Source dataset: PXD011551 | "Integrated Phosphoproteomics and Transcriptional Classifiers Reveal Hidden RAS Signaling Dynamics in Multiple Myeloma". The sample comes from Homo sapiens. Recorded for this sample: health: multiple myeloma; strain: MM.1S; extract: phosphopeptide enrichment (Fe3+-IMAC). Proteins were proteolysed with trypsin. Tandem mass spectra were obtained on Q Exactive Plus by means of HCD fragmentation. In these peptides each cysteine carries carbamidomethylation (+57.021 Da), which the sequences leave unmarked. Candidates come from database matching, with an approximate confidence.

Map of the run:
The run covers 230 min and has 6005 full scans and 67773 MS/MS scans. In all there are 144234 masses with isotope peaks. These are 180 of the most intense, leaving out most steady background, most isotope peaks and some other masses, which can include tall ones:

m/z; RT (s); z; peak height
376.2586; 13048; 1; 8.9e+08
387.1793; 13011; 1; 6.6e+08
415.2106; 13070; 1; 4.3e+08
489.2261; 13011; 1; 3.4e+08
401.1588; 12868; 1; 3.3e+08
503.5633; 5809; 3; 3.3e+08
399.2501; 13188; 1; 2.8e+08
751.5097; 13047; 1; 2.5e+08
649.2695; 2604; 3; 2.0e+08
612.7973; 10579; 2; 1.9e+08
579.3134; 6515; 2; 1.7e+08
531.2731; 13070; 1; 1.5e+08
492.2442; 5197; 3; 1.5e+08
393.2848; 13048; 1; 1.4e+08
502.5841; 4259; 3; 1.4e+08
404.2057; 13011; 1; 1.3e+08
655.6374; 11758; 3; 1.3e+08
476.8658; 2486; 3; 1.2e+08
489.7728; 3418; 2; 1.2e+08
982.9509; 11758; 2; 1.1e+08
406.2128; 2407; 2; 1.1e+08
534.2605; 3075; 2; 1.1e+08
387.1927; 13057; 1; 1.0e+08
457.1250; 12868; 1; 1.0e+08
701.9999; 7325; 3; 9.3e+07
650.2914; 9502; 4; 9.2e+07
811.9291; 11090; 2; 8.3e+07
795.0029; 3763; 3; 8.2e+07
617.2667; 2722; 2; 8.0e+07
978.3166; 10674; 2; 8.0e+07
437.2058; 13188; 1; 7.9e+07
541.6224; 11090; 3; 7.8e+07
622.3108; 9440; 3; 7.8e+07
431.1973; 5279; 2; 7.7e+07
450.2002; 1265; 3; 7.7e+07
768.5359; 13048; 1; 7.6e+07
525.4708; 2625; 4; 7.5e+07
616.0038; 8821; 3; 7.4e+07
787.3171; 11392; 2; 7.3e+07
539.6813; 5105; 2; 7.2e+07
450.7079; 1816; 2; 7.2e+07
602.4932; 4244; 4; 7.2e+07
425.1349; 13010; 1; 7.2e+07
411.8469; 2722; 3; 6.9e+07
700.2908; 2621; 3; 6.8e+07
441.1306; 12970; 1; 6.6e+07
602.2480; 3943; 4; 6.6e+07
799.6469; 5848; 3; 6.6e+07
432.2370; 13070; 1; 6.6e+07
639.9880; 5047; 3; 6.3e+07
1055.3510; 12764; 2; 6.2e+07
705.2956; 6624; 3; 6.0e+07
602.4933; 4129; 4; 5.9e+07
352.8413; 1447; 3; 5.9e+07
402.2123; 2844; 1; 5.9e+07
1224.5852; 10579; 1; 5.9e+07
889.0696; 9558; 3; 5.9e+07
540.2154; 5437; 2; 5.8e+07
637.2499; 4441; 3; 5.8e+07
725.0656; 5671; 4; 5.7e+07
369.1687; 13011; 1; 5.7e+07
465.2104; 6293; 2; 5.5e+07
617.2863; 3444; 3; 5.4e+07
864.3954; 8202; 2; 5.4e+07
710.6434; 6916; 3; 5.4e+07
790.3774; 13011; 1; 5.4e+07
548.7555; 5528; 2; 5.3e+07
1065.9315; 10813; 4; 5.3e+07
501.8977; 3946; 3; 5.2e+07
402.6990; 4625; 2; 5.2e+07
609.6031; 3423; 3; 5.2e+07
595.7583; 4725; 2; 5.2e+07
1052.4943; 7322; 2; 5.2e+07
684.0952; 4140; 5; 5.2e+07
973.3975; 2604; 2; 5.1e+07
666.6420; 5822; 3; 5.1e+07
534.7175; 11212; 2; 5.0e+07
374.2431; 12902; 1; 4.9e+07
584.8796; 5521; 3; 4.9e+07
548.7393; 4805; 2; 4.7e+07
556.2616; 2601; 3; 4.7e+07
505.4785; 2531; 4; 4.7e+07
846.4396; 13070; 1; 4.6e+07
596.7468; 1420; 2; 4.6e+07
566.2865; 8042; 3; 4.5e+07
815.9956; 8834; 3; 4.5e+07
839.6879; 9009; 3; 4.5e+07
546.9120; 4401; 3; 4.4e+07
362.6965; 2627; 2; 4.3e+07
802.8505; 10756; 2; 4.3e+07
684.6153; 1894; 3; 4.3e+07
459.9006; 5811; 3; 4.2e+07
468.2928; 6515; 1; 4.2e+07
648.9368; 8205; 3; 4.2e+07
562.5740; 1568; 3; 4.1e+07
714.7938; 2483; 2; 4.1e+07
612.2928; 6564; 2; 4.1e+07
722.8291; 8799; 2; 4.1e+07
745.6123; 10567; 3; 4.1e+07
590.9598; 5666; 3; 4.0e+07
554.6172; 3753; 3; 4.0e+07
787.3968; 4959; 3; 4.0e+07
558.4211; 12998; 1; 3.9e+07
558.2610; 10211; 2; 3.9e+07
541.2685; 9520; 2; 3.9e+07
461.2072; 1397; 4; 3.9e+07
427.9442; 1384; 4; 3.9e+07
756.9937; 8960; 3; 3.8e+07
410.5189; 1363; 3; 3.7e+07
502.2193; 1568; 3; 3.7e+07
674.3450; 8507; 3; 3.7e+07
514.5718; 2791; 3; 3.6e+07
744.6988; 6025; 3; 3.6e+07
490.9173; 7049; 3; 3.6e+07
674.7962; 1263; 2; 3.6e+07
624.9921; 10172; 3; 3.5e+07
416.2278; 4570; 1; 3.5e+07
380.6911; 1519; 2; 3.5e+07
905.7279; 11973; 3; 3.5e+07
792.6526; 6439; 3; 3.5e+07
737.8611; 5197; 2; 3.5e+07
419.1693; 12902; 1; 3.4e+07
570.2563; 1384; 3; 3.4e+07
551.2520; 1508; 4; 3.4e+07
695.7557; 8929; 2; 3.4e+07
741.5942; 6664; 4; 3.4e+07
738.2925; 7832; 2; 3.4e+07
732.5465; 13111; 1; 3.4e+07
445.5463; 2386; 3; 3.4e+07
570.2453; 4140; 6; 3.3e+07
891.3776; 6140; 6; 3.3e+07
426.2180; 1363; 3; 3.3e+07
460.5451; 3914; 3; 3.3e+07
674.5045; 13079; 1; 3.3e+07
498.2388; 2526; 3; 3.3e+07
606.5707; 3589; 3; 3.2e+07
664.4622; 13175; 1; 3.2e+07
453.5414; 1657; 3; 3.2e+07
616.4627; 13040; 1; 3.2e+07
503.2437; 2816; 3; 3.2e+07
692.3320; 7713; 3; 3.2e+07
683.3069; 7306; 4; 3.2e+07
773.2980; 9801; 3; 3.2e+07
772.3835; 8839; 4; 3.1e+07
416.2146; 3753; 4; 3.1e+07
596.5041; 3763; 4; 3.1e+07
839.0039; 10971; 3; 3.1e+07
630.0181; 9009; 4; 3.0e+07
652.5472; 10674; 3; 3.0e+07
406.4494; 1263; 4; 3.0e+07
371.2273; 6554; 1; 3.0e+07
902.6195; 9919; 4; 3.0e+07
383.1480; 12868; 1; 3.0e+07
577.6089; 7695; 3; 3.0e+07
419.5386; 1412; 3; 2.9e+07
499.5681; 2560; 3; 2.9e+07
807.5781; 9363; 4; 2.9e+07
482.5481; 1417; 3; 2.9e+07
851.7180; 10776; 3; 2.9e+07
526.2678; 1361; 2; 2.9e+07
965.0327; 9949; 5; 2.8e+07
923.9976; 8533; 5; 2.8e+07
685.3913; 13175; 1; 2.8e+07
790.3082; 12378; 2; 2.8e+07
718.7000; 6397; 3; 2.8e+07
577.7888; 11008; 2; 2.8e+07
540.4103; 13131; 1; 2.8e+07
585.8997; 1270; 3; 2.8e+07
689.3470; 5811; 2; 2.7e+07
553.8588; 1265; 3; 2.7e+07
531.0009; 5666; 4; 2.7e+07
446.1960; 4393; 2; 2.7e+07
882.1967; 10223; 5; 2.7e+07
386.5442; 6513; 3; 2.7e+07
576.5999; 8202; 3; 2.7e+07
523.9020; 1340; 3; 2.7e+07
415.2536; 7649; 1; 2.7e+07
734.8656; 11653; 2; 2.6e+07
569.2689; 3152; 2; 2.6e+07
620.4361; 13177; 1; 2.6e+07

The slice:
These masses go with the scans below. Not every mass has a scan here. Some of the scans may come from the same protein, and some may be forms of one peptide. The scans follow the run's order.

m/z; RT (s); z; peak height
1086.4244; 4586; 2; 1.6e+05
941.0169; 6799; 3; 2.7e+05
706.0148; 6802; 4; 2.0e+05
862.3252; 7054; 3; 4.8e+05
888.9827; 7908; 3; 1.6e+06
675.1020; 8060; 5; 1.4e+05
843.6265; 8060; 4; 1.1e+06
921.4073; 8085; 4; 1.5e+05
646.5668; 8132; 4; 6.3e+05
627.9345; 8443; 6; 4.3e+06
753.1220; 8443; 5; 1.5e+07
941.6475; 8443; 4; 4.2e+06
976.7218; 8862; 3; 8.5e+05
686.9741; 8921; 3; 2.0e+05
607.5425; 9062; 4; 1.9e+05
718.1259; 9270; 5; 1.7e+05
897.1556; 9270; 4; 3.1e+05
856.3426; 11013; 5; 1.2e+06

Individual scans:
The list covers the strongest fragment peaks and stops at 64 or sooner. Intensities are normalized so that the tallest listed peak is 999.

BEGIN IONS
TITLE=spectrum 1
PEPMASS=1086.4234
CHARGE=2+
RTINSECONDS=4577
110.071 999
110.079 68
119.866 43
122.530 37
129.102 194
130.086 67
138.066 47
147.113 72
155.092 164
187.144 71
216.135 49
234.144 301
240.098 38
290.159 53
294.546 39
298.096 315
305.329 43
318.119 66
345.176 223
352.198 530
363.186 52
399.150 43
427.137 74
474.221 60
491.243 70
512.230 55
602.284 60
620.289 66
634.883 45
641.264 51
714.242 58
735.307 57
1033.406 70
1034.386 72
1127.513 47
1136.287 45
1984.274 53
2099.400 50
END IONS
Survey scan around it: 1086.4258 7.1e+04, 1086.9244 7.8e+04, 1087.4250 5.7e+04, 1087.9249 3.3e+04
Assignment: TLHCEGTEINS[Phospho]DDEQESK
Certainty: 0.65
Not ruled out: TLHCEGT[Phospho]EINSDDEQESK, probability 0.30
Localization is not certain.
From: Condensin complex subunit 3 (NCAPG, Q9BPX3)
Labelled peaks (first sequence): y1 = 147.113, y2 = 234.144, y3 = 363.186, y4 = 491.243, y5 = 620.289, y6 = 735.307, b3 = 352.198, b4 = 512.230, b5 = 641.264, y1-H2O = 129.102, y1-NH3 = 130.086, y2-H2O = 216.135, y3-H2O = 345.176, y4-NH3 = 474.221, y5-H2O = 602.284, y9-H3PO4 = 1033.406, a2 = 187.144, int. HC = 298.096, int. HCE = 427.137, imm H = 110.071

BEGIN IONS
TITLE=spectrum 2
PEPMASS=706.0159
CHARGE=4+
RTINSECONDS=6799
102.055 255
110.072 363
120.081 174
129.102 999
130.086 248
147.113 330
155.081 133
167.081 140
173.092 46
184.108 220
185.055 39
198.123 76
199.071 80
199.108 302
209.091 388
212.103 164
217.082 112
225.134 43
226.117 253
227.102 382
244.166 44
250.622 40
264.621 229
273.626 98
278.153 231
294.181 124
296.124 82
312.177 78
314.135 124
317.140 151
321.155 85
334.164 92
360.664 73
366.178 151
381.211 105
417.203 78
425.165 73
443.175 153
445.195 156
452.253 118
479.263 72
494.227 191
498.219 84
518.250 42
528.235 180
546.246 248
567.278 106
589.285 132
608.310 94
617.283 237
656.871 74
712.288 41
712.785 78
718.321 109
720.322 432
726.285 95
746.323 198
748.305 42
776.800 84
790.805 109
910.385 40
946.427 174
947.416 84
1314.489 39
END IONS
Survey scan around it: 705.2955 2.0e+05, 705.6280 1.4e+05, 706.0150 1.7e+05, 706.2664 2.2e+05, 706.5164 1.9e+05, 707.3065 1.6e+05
Assignment: RCQTAEADS[Phospho]ES[Phospho]DHEVPEPESEMK
Certainty: 0.90
Not ruled out: none
From: Condensin complex subunit 3 (NCAPG, Q9BPX3)
Labelled peaks: y1 = 147.113, y2 = 278.153, y4 = 494.227, y6 = 720.322, y6²⁺ = 360.664, y8 = 946.427, b2 = 317.140, b3 = 445.195, b4 = 546.246, b4²⁺ = 273.626, b5 = 617.283, b6 = 746.323, y1-H2O = 129.102, y1-NH3 = 130.086, b4-H2O = 528.235, b4-H2O²⁺ = 264.621, a3 = 417.203, a4 = 518.250, a5 = 589.285, int. PES-H2O = 296.124, int. PES = 314.135, int. HEV = 366.178, int. EPES = 443.175, imm E = 102.055, imm H = 110.072

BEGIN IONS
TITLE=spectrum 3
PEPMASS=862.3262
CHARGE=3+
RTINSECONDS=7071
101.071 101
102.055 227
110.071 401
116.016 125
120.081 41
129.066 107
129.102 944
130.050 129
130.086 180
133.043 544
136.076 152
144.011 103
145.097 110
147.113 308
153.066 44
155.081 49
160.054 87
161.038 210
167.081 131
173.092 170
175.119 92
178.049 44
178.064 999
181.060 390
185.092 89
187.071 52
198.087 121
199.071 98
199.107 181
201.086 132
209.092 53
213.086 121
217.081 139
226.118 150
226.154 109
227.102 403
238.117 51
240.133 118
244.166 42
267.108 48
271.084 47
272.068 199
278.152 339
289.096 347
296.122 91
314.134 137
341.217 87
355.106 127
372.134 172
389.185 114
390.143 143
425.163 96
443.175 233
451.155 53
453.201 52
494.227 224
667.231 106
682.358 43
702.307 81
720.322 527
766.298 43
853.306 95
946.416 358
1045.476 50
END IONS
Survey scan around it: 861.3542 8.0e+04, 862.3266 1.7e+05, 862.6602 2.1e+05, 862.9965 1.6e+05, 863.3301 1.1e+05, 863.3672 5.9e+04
Assignment: CQTAEADSES[Phospho]DHEVPEPESEMK
Certainty: 0.50
Not ruled out: CQTAEADS[Phospho]ESDHEVPEPESEMK, probability 0.40
Localization is not certain.
From: Condensin complex subunit 3 (NCAPG, Q9BPX3)
Labelled peaks (first sequence): y1 = 147.113, y2 = 278.152, y4 = 494.227, y6 = 720.322, y8 = 946.416, y9 = 1045.476, y20³⁺ = 766.298, b2 = 289.096, b3 = 390.143, y1-H2O = 129.102, y1-NH3 = 130.086, y3-H2O = 389.185, y6-H2O = 702.307, b2-H2O = 271.084, b2-NH3 = 272.068, b3-H2O = 372.134, b4-H2O = 443.175, a1 = 133.043, int. PES-H2O = 296.122, int. PES = 314.134, int. PEPE = 453.201, imm Q = 101.071, imm E = 102.055, imm H = 110.071

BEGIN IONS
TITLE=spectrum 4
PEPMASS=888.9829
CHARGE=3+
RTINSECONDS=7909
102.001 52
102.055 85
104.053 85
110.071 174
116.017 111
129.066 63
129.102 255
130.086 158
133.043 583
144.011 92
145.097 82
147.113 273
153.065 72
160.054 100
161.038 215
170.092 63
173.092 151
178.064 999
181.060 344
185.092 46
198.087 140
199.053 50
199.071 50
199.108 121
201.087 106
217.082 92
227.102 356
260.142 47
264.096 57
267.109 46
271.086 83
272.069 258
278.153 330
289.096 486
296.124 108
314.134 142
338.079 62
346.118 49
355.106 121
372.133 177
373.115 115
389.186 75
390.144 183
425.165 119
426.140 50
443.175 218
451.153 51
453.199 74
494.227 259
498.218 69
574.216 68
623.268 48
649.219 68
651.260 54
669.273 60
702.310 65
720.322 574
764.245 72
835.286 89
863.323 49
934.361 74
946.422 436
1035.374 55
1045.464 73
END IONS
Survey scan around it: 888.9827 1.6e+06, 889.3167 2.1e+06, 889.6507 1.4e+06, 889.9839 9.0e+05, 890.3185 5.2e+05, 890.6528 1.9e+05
Against scan 2, the neutral mass is about 156.11 Da lighter. Recurring here: that scan's y1, y2, y4, y6 and y8. Shifted by that mass: scan 2's b3 to 289.096 (b2 here), b4 to 390.144 (b3 here).
Assignment: CQTAEADS[Phospho]ES[Phospho]DHEVPEPESEMK
Certainty: 0.90
Not ruled out: none
From: Condensin complex subunit 3 (NCAPG, Q9BPX3)
Labelled peaks: y1 = 147.113, y2 = 278.153, y4 = 494.227, y5 = 623.268, y6 = 720.322, y8 = 946.422, b2 = 289.096, b3 = 390.144, y1-H2O = 129.102, y1-NH3 = 130.086, y2-H2O = 260.142, y3-H2O = 389.186, y6-H2O = 702.310, b2-H2O = 271.086, b2-NH3 = 272.069, b3-H2O = 372.133, b3-NH3 = 373.115, a1 = 133.043, int. TA-CO = 145.097, int. TA = 173.092, int. ES-H2O = 199.071, int. PE-CO = 199.108, int. AE = 201.087, int. ES = 217.082, int. PE = 227.102, int. HE = 267.109, int. PES-H2O = 296.124, int. PES = 314.134, int. EPES = 443.175, int. PEPE = 453.199, int. PESEM = 574.216, int. PEPESE = 669.273, imm E = 102.055, imm M = 104.053, imm H = 110.071

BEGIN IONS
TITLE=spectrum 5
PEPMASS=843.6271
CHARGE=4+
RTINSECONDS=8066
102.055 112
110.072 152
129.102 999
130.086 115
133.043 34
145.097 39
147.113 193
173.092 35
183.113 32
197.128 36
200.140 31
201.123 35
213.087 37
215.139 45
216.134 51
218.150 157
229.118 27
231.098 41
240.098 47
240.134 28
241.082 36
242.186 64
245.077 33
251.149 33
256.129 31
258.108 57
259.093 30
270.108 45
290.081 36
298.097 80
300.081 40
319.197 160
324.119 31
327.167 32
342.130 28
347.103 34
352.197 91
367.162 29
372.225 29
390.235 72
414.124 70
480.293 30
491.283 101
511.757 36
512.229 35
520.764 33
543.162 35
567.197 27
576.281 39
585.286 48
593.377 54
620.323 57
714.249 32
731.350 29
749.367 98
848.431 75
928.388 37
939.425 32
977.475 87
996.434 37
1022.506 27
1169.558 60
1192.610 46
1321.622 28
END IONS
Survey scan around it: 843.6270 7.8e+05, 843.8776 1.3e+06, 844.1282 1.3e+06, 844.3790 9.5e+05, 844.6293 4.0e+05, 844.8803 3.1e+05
Assignment: IKTLHCEGTEINS[Phospho]DDEQESKEVEETATAK
Certainty: 0.85
Not ruled out: IKTLHCEGTEINSDDEQES[Phospho]KEVEETATAK, probability 0.10
Localization is not certain.
From: Condensin complex subunit 3 (NCAPG, Q9BPX3)
Labelled peaks (first sequence): y1 = 147.113, y2 = 218.150, y3 = 319.197, y4 = 390.235, y5 = 491.283, y6 = 620.323, y7 = 749.367, y8 = 848.431, y9 = 977.475, y11 = 1192.610, b2 = 242.186, b5 = 593.377, b9²⁺ = 520.764, b10 = 1169.558, b10²⁺ = 585.286, y1-H2O = 129.102, y1-NH3 = 130.086, y2-H2O = 200.140, y2-NH3 = 201.123, y4-H2O = 372.225, y7-H2O = 731.350, y17-H3PO4²⁺ = 939.425, y18-H3PO4²⁺ = 996.434, b9-H2O = 1022.506, b9-H2O²⁺ = 511.757, b10-H2O²⁺ = 576.281, int. TA-CO = 145.097, int. TA = 173.092, int. TL-H2O = 197.128, int. TE-H2O = 213.087, int. TL = 215.139, int. SK = 216.134, int. EV = 229.118, int. TE = 231.098, int. EQ-H2O = 240.098, int. EE-H2O = 241.082, int. DE = 245.077, int. LH = 251.149, int. EQ = 258.108, int. EE = 259.093, int. CE = 290.081, int. HC = 298.097, int. CEG = 347.103, int. TLH = 352.197, int. KTLH = 480.293, int. TLHC = 512.229, imm E = 102.055, imm H = 110.072, imm C(cam) = 133.043

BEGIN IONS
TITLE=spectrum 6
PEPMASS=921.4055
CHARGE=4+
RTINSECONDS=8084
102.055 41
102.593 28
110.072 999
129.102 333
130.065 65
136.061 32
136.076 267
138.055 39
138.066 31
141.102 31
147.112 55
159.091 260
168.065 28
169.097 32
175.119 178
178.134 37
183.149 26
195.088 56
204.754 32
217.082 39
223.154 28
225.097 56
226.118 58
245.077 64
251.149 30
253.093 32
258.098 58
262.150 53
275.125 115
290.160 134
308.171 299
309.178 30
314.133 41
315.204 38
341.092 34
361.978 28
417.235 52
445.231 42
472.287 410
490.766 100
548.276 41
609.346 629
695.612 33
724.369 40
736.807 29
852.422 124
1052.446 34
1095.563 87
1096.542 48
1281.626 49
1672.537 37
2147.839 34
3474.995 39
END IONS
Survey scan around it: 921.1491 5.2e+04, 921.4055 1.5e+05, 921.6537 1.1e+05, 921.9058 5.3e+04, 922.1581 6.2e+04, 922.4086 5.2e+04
Assignment: IGHHSTS[Phospho]DDSSAYRSVDEVNYWDKQDHPISR isolated at M+1
Certainty: 0.20
Not ruled out: IGHHS[Phospho]TSDDSSAYRSVDEVNYWDKQDHPISR isolated at M+1, probability 0.15; IGHHSTSDDSSAYRS[Phospho]VDEVNYWDKQDHPISR isolated at M+1, probability 0.15; IGHHSTSDDS[Phospho]SAYRSVDEVNYWDKQDHPISR isolated at M+1, probability 0.10; other, probability 0.40
Localization is not certain.
From: 2-oxoisovalerate dehydrogenase subunit alpha, mitochondrial (BCKDHA, P12694), if the peptide is right
Labelled peaks (first sequence): y1 = 175.119, y2 = 262.150, y4 = 472.287, y5 = 609.346, y6 = 724.369, y7 = 852.422, y8²⁺ = 490.766, y9 = 1095.563, y9²⁺ = 548.276, y10 = 1281.626, b3 = 308.171, b4 = 445.231, b3-H2O = 290.160, a4 = 417.235, int. GH = 195.088, int. DE-CO = 217.082, int. HS = 225.097, int. DE = 245.077, int. DH = 253.093, int. HH = 275.125, imm E = 102.055, imm H = 110.072, imm Y = 136.076, imm W = 159.091

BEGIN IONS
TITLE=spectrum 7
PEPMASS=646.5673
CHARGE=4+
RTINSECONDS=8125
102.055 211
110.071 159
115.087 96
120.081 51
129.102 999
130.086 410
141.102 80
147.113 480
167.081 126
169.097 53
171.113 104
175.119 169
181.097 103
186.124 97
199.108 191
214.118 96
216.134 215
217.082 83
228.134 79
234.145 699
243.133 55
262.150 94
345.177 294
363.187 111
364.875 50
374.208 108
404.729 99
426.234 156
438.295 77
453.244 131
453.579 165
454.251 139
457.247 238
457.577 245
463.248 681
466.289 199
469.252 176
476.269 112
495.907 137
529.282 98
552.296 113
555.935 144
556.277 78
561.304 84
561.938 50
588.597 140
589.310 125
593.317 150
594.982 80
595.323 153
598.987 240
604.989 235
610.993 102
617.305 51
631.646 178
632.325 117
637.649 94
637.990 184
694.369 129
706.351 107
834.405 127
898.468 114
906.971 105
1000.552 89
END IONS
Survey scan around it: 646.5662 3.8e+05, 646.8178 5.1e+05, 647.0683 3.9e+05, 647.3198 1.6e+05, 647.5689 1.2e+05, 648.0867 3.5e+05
Assignment: RGRLPNNSSRPS[Phospho]T[Phospho]PTINVLESK
Certainty: 0.25
Not ruled out: RGRLPNNSS[Phospho]RPST[Phospho]PTINVLESK, probability 0.15; RGRLPNNS[Phospho]SRPST[Phospho]PTINVLESK, probability 0.15; RGRLPNNSS[Phospho]RPS[Phospho]TPTINVLESK, probability 0.05; other, probability 0.40
Localization is not certain.
From: Histone-lysine N-methyltransferase EZH2 (EZH2, Q15910), if the peptide is right
Labelled peaks (first sequence): y1 = 147.113, y2 = 234.145, y3 = 363.187, y4 = 476.269, b7²⁺ = 404.729, y1-H2O = 129.102, y1-NH3 = 130.086, y2-H2O = 216.134, y3-H2O = 345.177, b4-NH3 = 466.289, b10-NH3²⁺ = 561.304, int. PTIN = 426.234, imm E = 102.055

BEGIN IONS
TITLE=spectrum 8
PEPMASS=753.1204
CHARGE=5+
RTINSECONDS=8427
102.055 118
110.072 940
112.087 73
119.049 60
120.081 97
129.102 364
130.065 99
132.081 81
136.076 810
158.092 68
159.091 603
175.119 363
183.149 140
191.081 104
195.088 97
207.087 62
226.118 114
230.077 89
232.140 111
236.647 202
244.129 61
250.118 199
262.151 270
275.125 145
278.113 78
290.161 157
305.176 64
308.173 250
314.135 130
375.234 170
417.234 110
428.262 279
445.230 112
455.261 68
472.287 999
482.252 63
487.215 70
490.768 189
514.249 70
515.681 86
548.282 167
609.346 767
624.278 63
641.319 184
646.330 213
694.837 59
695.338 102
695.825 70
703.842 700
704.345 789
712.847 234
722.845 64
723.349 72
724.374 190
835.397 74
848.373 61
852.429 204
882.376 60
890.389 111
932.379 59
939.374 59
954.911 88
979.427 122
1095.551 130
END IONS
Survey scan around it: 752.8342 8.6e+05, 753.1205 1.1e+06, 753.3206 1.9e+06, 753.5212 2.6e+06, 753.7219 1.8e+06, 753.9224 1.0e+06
Assignment: IGHHSTS[Phospho]DDSSAYRS[Phospho]VDEVNYWDKQDHPISR
Certainty: 0.10
Not ruled out: IGHHSTS[Phospho]DDS[Phospho]SAYRSVDEVNYWDKQDHPISR, probability 0.10; IGHHSTS[Phospho]DDSS[Phospho]AYRSVDEVNYWDKQDHPISR, probability 0.10; IGHHS[Phospho]TSDDS[Phospho]SAYRSVDEVNYWDKQDHPISR, probability 0.05; other, probability 0.65
Localization is not certain.
From: 2-oxoisovalerate dehydrogenase subunit alpha, mitochondrial (BCKDHA, P12694), if the peptide is right
Labelled peaks (first sequence): y1 = 175.119, y2 = 262.151, y3 = 375.234, y4 = 472.287, y4²⁺ = 236.647, y5 = 609.346, y5²⁺ = 305.176, y6 = 724.374, y7 = 852.429, y8²⁺ = 490.768, y9 = 1095.551, y9²⁺ = 548.282, y10²⁺ = 641.319, y11²⁺ = 722.845, b3 = 308.173, b4 = 445.230, b9²⁺ = 515.681, y1-NH3 = 158.092, y4-NH3 = 455.261, y7-NH3 = 835.397, y8-NH3²⁺ = 482.252, b3-H2O = 290.161, b5-H2O = 514.249, b9-H3PO4 = 932.379, b17-H3PO4²⁺ = 939.374, a4 = 417.234, int. GH = 195.088, int. DK = 244.129, int. NY-CO = 250.118, int. HH = 275.125, int. NY = 278.113, int. DKQD = 487.215, imm E = 102.055, imm H = 110.072, imm R-NH3 = 112.087, imm Y = 136.076, imm W = 159.091, y11²⁺ isotope = 723.349

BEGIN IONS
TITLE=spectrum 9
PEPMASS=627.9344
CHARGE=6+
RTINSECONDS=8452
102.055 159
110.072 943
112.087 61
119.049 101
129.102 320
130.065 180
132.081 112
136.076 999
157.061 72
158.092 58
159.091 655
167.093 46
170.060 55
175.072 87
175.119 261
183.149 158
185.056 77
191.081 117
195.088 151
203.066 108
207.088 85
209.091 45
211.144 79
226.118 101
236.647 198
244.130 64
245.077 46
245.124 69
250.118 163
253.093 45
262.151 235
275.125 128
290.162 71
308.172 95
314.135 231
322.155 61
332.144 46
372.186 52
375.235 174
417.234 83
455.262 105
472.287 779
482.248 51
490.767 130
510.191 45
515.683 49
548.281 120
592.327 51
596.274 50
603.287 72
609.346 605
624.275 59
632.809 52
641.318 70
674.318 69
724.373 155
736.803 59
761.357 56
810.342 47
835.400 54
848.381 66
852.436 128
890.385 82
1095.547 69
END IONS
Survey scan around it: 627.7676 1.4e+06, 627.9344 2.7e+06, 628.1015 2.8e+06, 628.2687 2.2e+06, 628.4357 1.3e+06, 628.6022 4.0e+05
Assignment: IGHHSTS[Phospho]DDSSAYRS[Phospho]VDEVNYWDKQDHPISR isolated at M+1
Certainty: 0.05
Not ruled out: IGHHS[Phospho]TSDDSSAYRS[Phospho]VDEVNYWDKQDHPISR isolated at M+1, probability 0.05; IGHHSTS[Phospho]DDS[Phospho]SAYRSVDEVNYWDKQDHPISR isolated at M+1, probability 0.05; IGHHS[Phospho]TSDDS[Phospho]SAYRSVDEVNYWDKQDHPISR isolated at M+1, probability 0.05; other, probability 0.80
Localization is not certain.
From: 2-oxoisovalerate dehydrogenase subunit alpha, mitochondrial (BCKDHA, P12694), if the peptide is right
Labelled peaks (first sequence): y1 = 175.119, y2 = 262.151, y3 = 375.235, y4 = 472.287, y4²⁺ = 236.647, y5 = 609.346, y6 = 724.373, y7 = 852.436, y8²⁺ = 490.767, y9 = 1095.547, y9²⁺ = 548.281, y10²⁺ = 641.318, b3 = 308.172, b9²⁺ = 515.683, y1-NH3 = 158.092, y2-NH3 = 245.124, y4-NH3 = 455.262, y7-NH3 = 835.400, y8-NH3²⁺ = 482.248, y10-NH3²⁺ = 632.809, b3-H2O = 290.162, int. SS-H2O = 157.061, int. GH-CO = 167.093, int. SS = 175.072, int. PI-CO = 183.149, int. DS-H2O = 185.056, int. GH = 195.088, int. DS = 203.066, int. PI = 211.144, int. DK = 244.130, int. DE = 245.077, int. DH = 253.093, int. HH = 275.125, int. GHH = 332.144, int. DKQ = 372.186, imm E = 102.055, imm H = 110.072, imm R-NH3 = 112.087, imm Y = 136.076, imm W = 159.091

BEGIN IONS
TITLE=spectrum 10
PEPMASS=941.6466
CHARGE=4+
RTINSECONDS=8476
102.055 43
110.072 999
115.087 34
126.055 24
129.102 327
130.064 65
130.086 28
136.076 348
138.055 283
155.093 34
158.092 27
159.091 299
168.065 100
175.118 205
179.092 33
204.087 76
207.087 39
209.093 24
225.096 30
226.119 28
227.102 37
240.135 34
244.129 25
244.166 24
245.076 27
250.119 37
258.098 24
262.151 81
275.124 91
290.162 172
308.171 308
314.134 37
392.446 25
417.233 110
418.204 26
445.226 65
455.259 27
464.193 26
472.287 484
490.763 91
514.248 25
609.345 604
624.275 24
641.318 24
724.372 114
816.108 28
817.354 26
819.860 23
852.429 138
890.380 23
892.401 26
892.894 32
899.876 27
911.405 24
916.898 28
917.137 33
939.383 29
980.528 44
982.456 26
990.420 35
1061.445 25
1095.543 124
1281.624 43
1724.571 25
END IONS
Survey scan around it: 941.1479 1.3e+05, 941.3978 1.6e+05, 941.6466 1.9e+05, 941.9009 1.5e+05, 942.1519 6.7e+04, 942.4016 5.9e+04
Assignment: IGHHSTS[Phospho]DDSSAYRS[Phospho]VDEVNYWDKQDHPISR isolated at M+2
Certainty: 0.10
Not ruled out: IGHHS[Phospho]TSDDSSAYRS[Phospho]VDEVNYWDKQDHPISR isolated at M+2, probability 0.05; IGHHSTS[Phospho]DDSS[Phospho]AYRSVDEVNYWDKQDHPISR isolated at M+2, probability 0.05; IGHHSTS[Phospho]DDS[Phospho]SAYRSVDEVNYWDKQDHPISR isolated at M+2, probability 0.05; other, probability 0.75
Localization is not certain.
From: 2-oxoisovalerate dehydrogenase subunit alpha, mitochondrial (BCKDHA, P12694), if the peptide is right
Labelled peaks (first sequence): y1 = 175.118, y2 = 262.151, y4 = 472.287, y5 = 609.345, y6 = 724.372, y7 = 852.429, y8 = 980.528, y8²⁺ = 490.763, y9 = 1095.543, y10 = 1281.624, y10²⁺ = 641.318, y22³⁺ = 911.405, b3 = 308.171, b4 = 445.226, y1-NH3 = 158.092, y4-NH3 = 455.259, y7-NH3²⁺ = 418.204, b3-H2O = 290.162, b5-H2O = 514.248, b8-H3PO4 = 817.354, b17-H3PO4²⁺ = 939.383, a4 = 417.233, int. HS-H2O = 207.087, int. HS = 225.096, int. DK = 244.129, int. DE = 245.076, int. HH = 275.124, int. NYW = 464.193, imm E = 102.055, imm H = 110.072, imm Y = 136.076, imm W = 159.091

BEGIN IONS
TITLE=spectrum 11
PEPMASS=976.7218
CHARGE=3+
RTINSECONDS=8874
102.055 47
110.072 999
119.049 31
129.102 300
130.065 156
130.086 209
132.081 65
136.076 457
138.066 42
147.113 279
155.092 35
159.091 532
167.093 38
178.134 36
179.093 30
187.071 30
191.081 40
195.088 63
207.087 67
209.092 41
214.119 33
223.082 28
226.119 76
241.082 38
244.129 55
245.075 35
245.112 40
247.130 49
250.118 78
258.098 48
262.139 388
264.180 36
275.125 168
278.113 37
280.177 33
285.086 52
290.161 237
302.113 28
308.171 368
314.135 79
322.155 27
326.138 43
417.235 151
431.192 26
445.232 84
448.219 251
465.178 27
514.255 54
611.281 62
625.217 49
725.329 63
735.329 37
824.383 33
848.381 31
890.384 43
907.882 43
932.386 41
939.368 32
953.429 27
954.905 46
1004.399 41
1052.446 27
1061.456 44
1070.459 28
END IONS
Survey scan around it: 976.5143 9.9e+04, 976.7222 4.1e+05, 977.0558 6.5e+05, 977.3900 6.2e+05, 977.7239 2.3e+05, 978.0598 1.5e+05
Assignment: IGHHSTS[Phospho]DDSSAYRS[Phospho]VDEVNYWDK
Certainty: 0.20
Not ruled out: IGHHS[Phospho]TSDDSSAYRS[Phospho]VDEVNYWDK, probability 0.10; IGHHST[Phospho]SDDSSAYRS[Phospho]VDEVNYWDK, probability 0.10; IGHHSTS[Phospho]DDS[Phospho]SAYRSVDEVNYWDK, probability 0.10; other, probability 0.50
Localization is not certain.
From: 2-oxoisovalerate dehydrogenase subunit alpha, mitochondrial (BCKDHA, P12694), if the peptide is right
Labelled peaks (first sequence): y1 = 147.113, y2 = 262.139, y3 = 448.219, y4 = 611.281, y5 = 725.329, y7 = 953.429, b3 = 308.171, b4 = 445.232, y1-H2O = 129.102, y1-NH3 = 130.086, y2-H2O = 244.129, y2-NH3 = 245.112, y3-NH3 = 431.192, b3-H2O = 290.161, b5-H2O = 514.255, b9-H3PO4 = 932.386, b17-H3PO4²⁺ = 939.368, a3 = 280.177, a4 = 417.235, int. GH-CO = 167.093, int. GH = 195.088, int. VN = 214.119, int. DE = 245.075, int. HH-CO = 247.130, int. NY-CO = 250.118, int. HH = 275.125, int. NY = 278.113, int. WD = 302.113, int. YWD = 465.178, imm E = 102.055, imm H = 110.072, imm Y = 136.076, imm W = 159.091

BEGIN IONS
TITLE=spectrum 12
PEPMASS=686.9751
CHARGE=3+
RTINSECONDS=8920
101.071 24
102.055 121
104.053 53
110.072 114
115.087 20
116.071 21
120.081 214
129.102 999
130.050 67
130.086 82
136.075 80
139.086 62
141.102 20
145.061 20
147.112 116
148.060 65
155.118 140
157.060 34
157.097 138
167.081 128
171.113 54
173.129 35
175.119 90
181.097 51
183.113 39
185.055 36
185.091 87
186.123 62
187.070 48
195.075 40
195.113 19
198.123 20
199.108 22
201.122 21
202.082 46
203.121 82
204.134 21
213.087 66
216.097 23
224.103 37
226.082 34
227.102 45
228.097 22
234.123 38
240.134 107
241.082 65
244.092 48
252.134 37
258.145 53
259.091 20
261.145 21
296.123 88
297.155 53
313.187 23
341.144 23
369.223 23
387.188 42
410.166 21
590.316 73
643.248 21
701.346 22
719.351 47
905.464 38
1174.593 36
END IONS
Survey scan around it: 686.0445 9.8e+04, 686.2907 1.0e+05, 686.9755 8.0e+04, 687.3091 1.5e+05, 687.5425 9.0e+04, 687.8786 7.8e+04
Assignment: VMS[Phospho]PENFPTASVEGKEEK
Certainty: 0.85
Not ruled out: other, probability 0.15
From: Chromodomain-helicase-DNA-binding protein 9 (CHD9, Q3L8U1)
Labelled peaks: y1 = 147.112, y5 = 590.316, y6 = 719.351, y8 = 905.464, y11 = 1174.593, y1-H2O = 129.102, y1-NH3 = 130.086, y2-H2O = 258.145, y3-H2O = 387.188, y6-H2O = 701.346, a2 = 203.121, imm E = 102.055, imm M = 104.053, imm F = 120.081

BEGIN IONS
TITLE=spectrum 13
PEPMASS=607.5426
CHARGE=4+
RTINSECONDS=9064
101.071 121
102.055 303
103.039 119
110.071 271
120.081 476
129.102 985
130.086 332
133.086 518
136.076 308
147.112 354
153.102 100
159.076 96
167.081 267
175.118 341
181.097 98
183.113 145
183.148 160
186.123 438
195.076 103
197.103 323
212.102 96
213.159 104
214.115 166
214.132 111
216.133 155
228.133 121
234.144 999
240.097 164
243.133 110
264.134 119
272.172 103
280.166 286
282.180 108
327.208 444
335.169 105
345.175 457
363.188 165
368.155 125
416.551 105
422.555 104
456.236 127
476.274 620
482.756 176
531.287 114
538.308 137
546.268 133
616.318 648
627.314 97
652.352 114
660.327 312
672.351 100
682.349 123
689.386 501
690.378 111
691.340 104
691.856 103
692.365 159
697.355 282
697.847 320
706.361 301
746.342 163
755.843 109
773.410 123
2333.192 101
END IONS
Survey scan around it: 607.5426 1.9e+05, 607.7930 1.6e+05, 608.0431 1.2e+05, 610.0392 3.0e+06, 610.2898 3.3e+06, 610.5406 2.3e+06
Assignment: GRLPNNS[Phospho]SRPST[Phospho]PTINVLESK
Certainty: 0.30
Not ruled out: GRLPNNSS[Phospho]RPST[Phospho]PTINVLESK, probability 0.30; GRLPNNS[Phospho]SRPS[Phospho]TPTINVLESK, probability 0.15; GRLPNNSS[Phospho]RPS[Phospho]TPTINVLESK, probability 0.15
Localization is not certain.
From: Histone-lysine N-methyltransferase EZH2 (EZH2, Q15910)
Labelled peaks (first sequence): y1 = 147.112, y2 = 234.144, y3 = 363.188, y4 = 476.274, y6 = 689.386, b2 = 214.132, b3 = 327.208, b5 = 538.308, b6 = 652.352, y1-H2O = 129.102, y1-NH3 = 130.086, y2-H2O = 216.133, y3-H2O = 345.175, y6-NH3 = 672.351, b2-NH3 = 197.103, b9-H3PO4²⁺ = 482.756, b10-H3PO4²⁺ = 531.287, imm E = 102.055

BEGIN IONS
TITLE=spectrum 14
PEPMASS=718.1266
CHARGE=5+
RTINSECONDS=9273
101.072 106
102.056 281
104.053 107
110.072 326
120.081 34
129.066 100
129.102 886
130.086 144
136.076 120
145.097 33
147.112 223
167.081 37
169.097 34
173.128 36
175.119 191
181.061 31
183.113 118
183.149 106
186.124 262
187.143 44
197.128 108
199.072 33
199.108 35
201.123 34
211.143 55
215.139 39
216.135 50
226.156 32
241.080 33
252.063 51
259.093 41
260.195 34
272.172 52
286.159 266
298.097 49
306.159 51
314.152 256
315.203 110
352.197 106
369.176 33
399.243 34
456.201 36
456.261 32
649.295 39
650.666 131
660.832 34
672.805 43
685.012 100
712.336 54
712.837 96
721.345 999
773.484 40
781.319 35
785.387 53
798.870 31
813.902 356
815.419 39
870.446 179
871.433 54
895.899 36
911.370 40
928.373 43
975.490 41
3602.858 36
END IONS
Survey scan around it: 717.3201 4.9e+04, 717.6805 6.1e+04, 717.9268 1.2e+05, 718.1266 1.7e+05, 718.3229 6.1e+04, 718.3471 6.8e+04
Assignment: TLHCEGTEINSDDEQES[Phospho]KEVEETATAKNVLK isolated at M+2
Certainty: 0.20
Not ruled out: TLHCEGTEINS[Phospho]DDEQESKEVEETATAKNVLK isolated at M+2, probability 0.20; TLHCEGTEINSDDEQESKEVEET[Phospho]ATAKNVLK isolated at M+2, probability 0.15; other, probability 0.45
Localization is not certain.
From: Condensin complex subunit 3 (NCAPG, Q9BPX3), if the peptide is right
Labelled peaks (first sequence): y1 = 147.112, y2 = 260.195, y7 = 773.484, b2 = 215.139, b3 = 352.197, b8 = 928.373, y1-H2O = 129.102, y1-NH3 = 130.086, b2-H2O = 197.128, b7-H2O = 781.319, a2 = 187.143, imm Q = 101.072, imm E = 102.056, imm H = 110.072

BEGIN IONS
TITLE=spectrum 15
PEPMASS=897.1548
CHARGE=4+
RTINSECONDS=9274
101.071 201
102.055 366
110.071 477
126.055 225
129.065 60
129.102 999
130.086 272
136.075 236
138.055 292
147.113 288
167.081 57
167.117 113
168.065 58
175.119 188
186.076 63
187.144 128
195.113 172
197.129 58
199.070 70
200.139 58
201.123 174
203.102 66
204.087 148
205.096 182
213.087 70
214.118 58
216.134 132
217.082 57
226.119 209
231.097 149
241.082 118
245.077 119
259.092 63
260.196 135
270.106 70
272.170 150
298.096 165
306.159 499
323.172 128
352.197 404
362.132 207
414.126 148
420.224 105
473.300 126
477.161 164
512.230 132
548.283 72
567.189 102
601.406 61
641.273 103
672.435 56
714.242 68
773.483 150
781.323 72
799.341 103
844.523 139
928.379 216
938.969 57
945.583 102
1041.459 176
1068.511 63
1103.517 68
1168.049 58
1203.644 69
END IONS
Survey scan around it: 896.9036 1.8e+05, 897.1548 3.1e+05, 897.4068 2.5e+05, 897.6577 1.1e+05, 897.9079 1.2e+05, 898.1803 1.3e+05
Assignment: TLHCEGTEINS[Phospho]DDEQESKEVEETATAKNVLK isolated at M+1
Certainty: 0.50
Not ruled out: TLHCEGTEINSDDEQES[Phospho]KEVEETATAKNVLK isolated at M+1, probability 0.45
Localization is not certain.
From: Condensin complex subunit 3 (NCAPG, Q9BPX3)
Labelled peaks (first sequence): y1 = 147.113, y2 = 260.196, y4 = 473.300, y5 = 601.406, y6 = 672.435, y7 = 773.483, y8 = 844.523, y9 = 945.583, y11 = 1203.644, b3 = 352.197, b4 = 512.230, b5 = 641.273, b7 = 799.341, b8 = 928.379, b9 = 1041.459, y1-H2O = 129.102, y1-NH3 = 130.086, b2-H2O = 197.129, b7-H2O = 781.323, a2 = 187.144, imm Q = 101.071, imm E = 102.055, imm H = 110.071

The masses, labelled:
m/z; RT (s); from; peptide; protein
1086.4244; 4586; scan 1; TLHCEGTEINS[Phospho]DDEQESK (site uncertain); NCAPG
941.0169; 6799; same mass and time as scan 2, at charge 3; RCQTAEADS[Phospho]ES[Phospho]DHEVPEPESEMK; NCAPG
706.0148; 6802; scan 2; RCQTAEADS[Phospho]ES[Phospho]DHEVPEPESEMK; NCAPG
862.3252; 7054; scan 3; CQTAEADSES[Phospho]DHEVPEPESEMK (site uncertain); NCAPG
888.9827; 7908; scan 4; CQTAEADS[Phospho]ES[Phospho]DHEVPEPESEMK; NCAPG
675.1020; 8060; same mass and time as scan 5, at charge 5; IKTLHCEGTEINS[Phospho]DDEQESKEVEETATAK (site uncertain); NCAPG
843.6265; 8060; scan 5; IKTLHCEGTEINS[Phospho]DDEQESKEVEETATAK (site uncertain); NCAPG
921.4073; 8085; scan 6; IGHHSTS[Phospho]DDSSAYRSVDEVNYWDKQDHPISR isolated at M+1 (only a guess); BCKDHA, if the peptide is right
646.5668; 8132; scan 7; RGRLPNNSSRPS[Phospho]T[Phospho]PTINVLESK (only a guess); EZH2, if the peptide is right
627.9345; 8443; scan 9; IGHHSTS[Phospho]DDSSAYRS[Phospho]VDEVNYWDKQDHPISR isolated at M+1 (only a guess); BCKDHA, if the peptide is right
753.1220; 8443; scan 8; IGHHSTS[Phospho]DDSSAYRS[Phospho]VDEVNYWDKQDHPISR (only a guess); BCKDHA, if the peptide is right
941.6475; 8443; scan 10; IGHHSTS[Phospho]DDSSAYRS[Phospho]VDEVNYWDKQDHPISR isolated at M+2 (only a guess); BCKDHA, if the peptide is right
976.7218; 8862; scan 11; IGHHSTS[Phospho]DDSSAYRS[Phospho]VDEVNYWDK (only a guess); BCKDHA, if the peptide is right
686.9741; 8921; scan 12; VMS[Phospho]PENFPTASVEGKEEK; CHD9
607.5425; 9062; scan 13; GRLPNNS[Phospho]SRPST[Phospho]PTINVLESK (site uncertain); EZH2
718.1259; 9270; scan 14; TLHCEGTEINSDDEQES[Phospho]KEVEETATAKNVLK isolated at M+2 (only a guess); NCAPG, if the peptide is right
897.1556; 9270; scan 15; TLHCEGTEINS[Phospho]DDEQESKEVEETATAKNVLK isolated at M+1 (site uncertain); NCAPG
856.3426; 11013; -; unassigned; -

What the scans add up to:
- Scans 1, 2, 3, 4, 5 and 15: 5 peptides of Condensin complex subunit 3 (NCAPG, Q9BPX3). These scans cover residues 662-694 and 965-987 of its 1015 residues. Scan 14 may belong here too.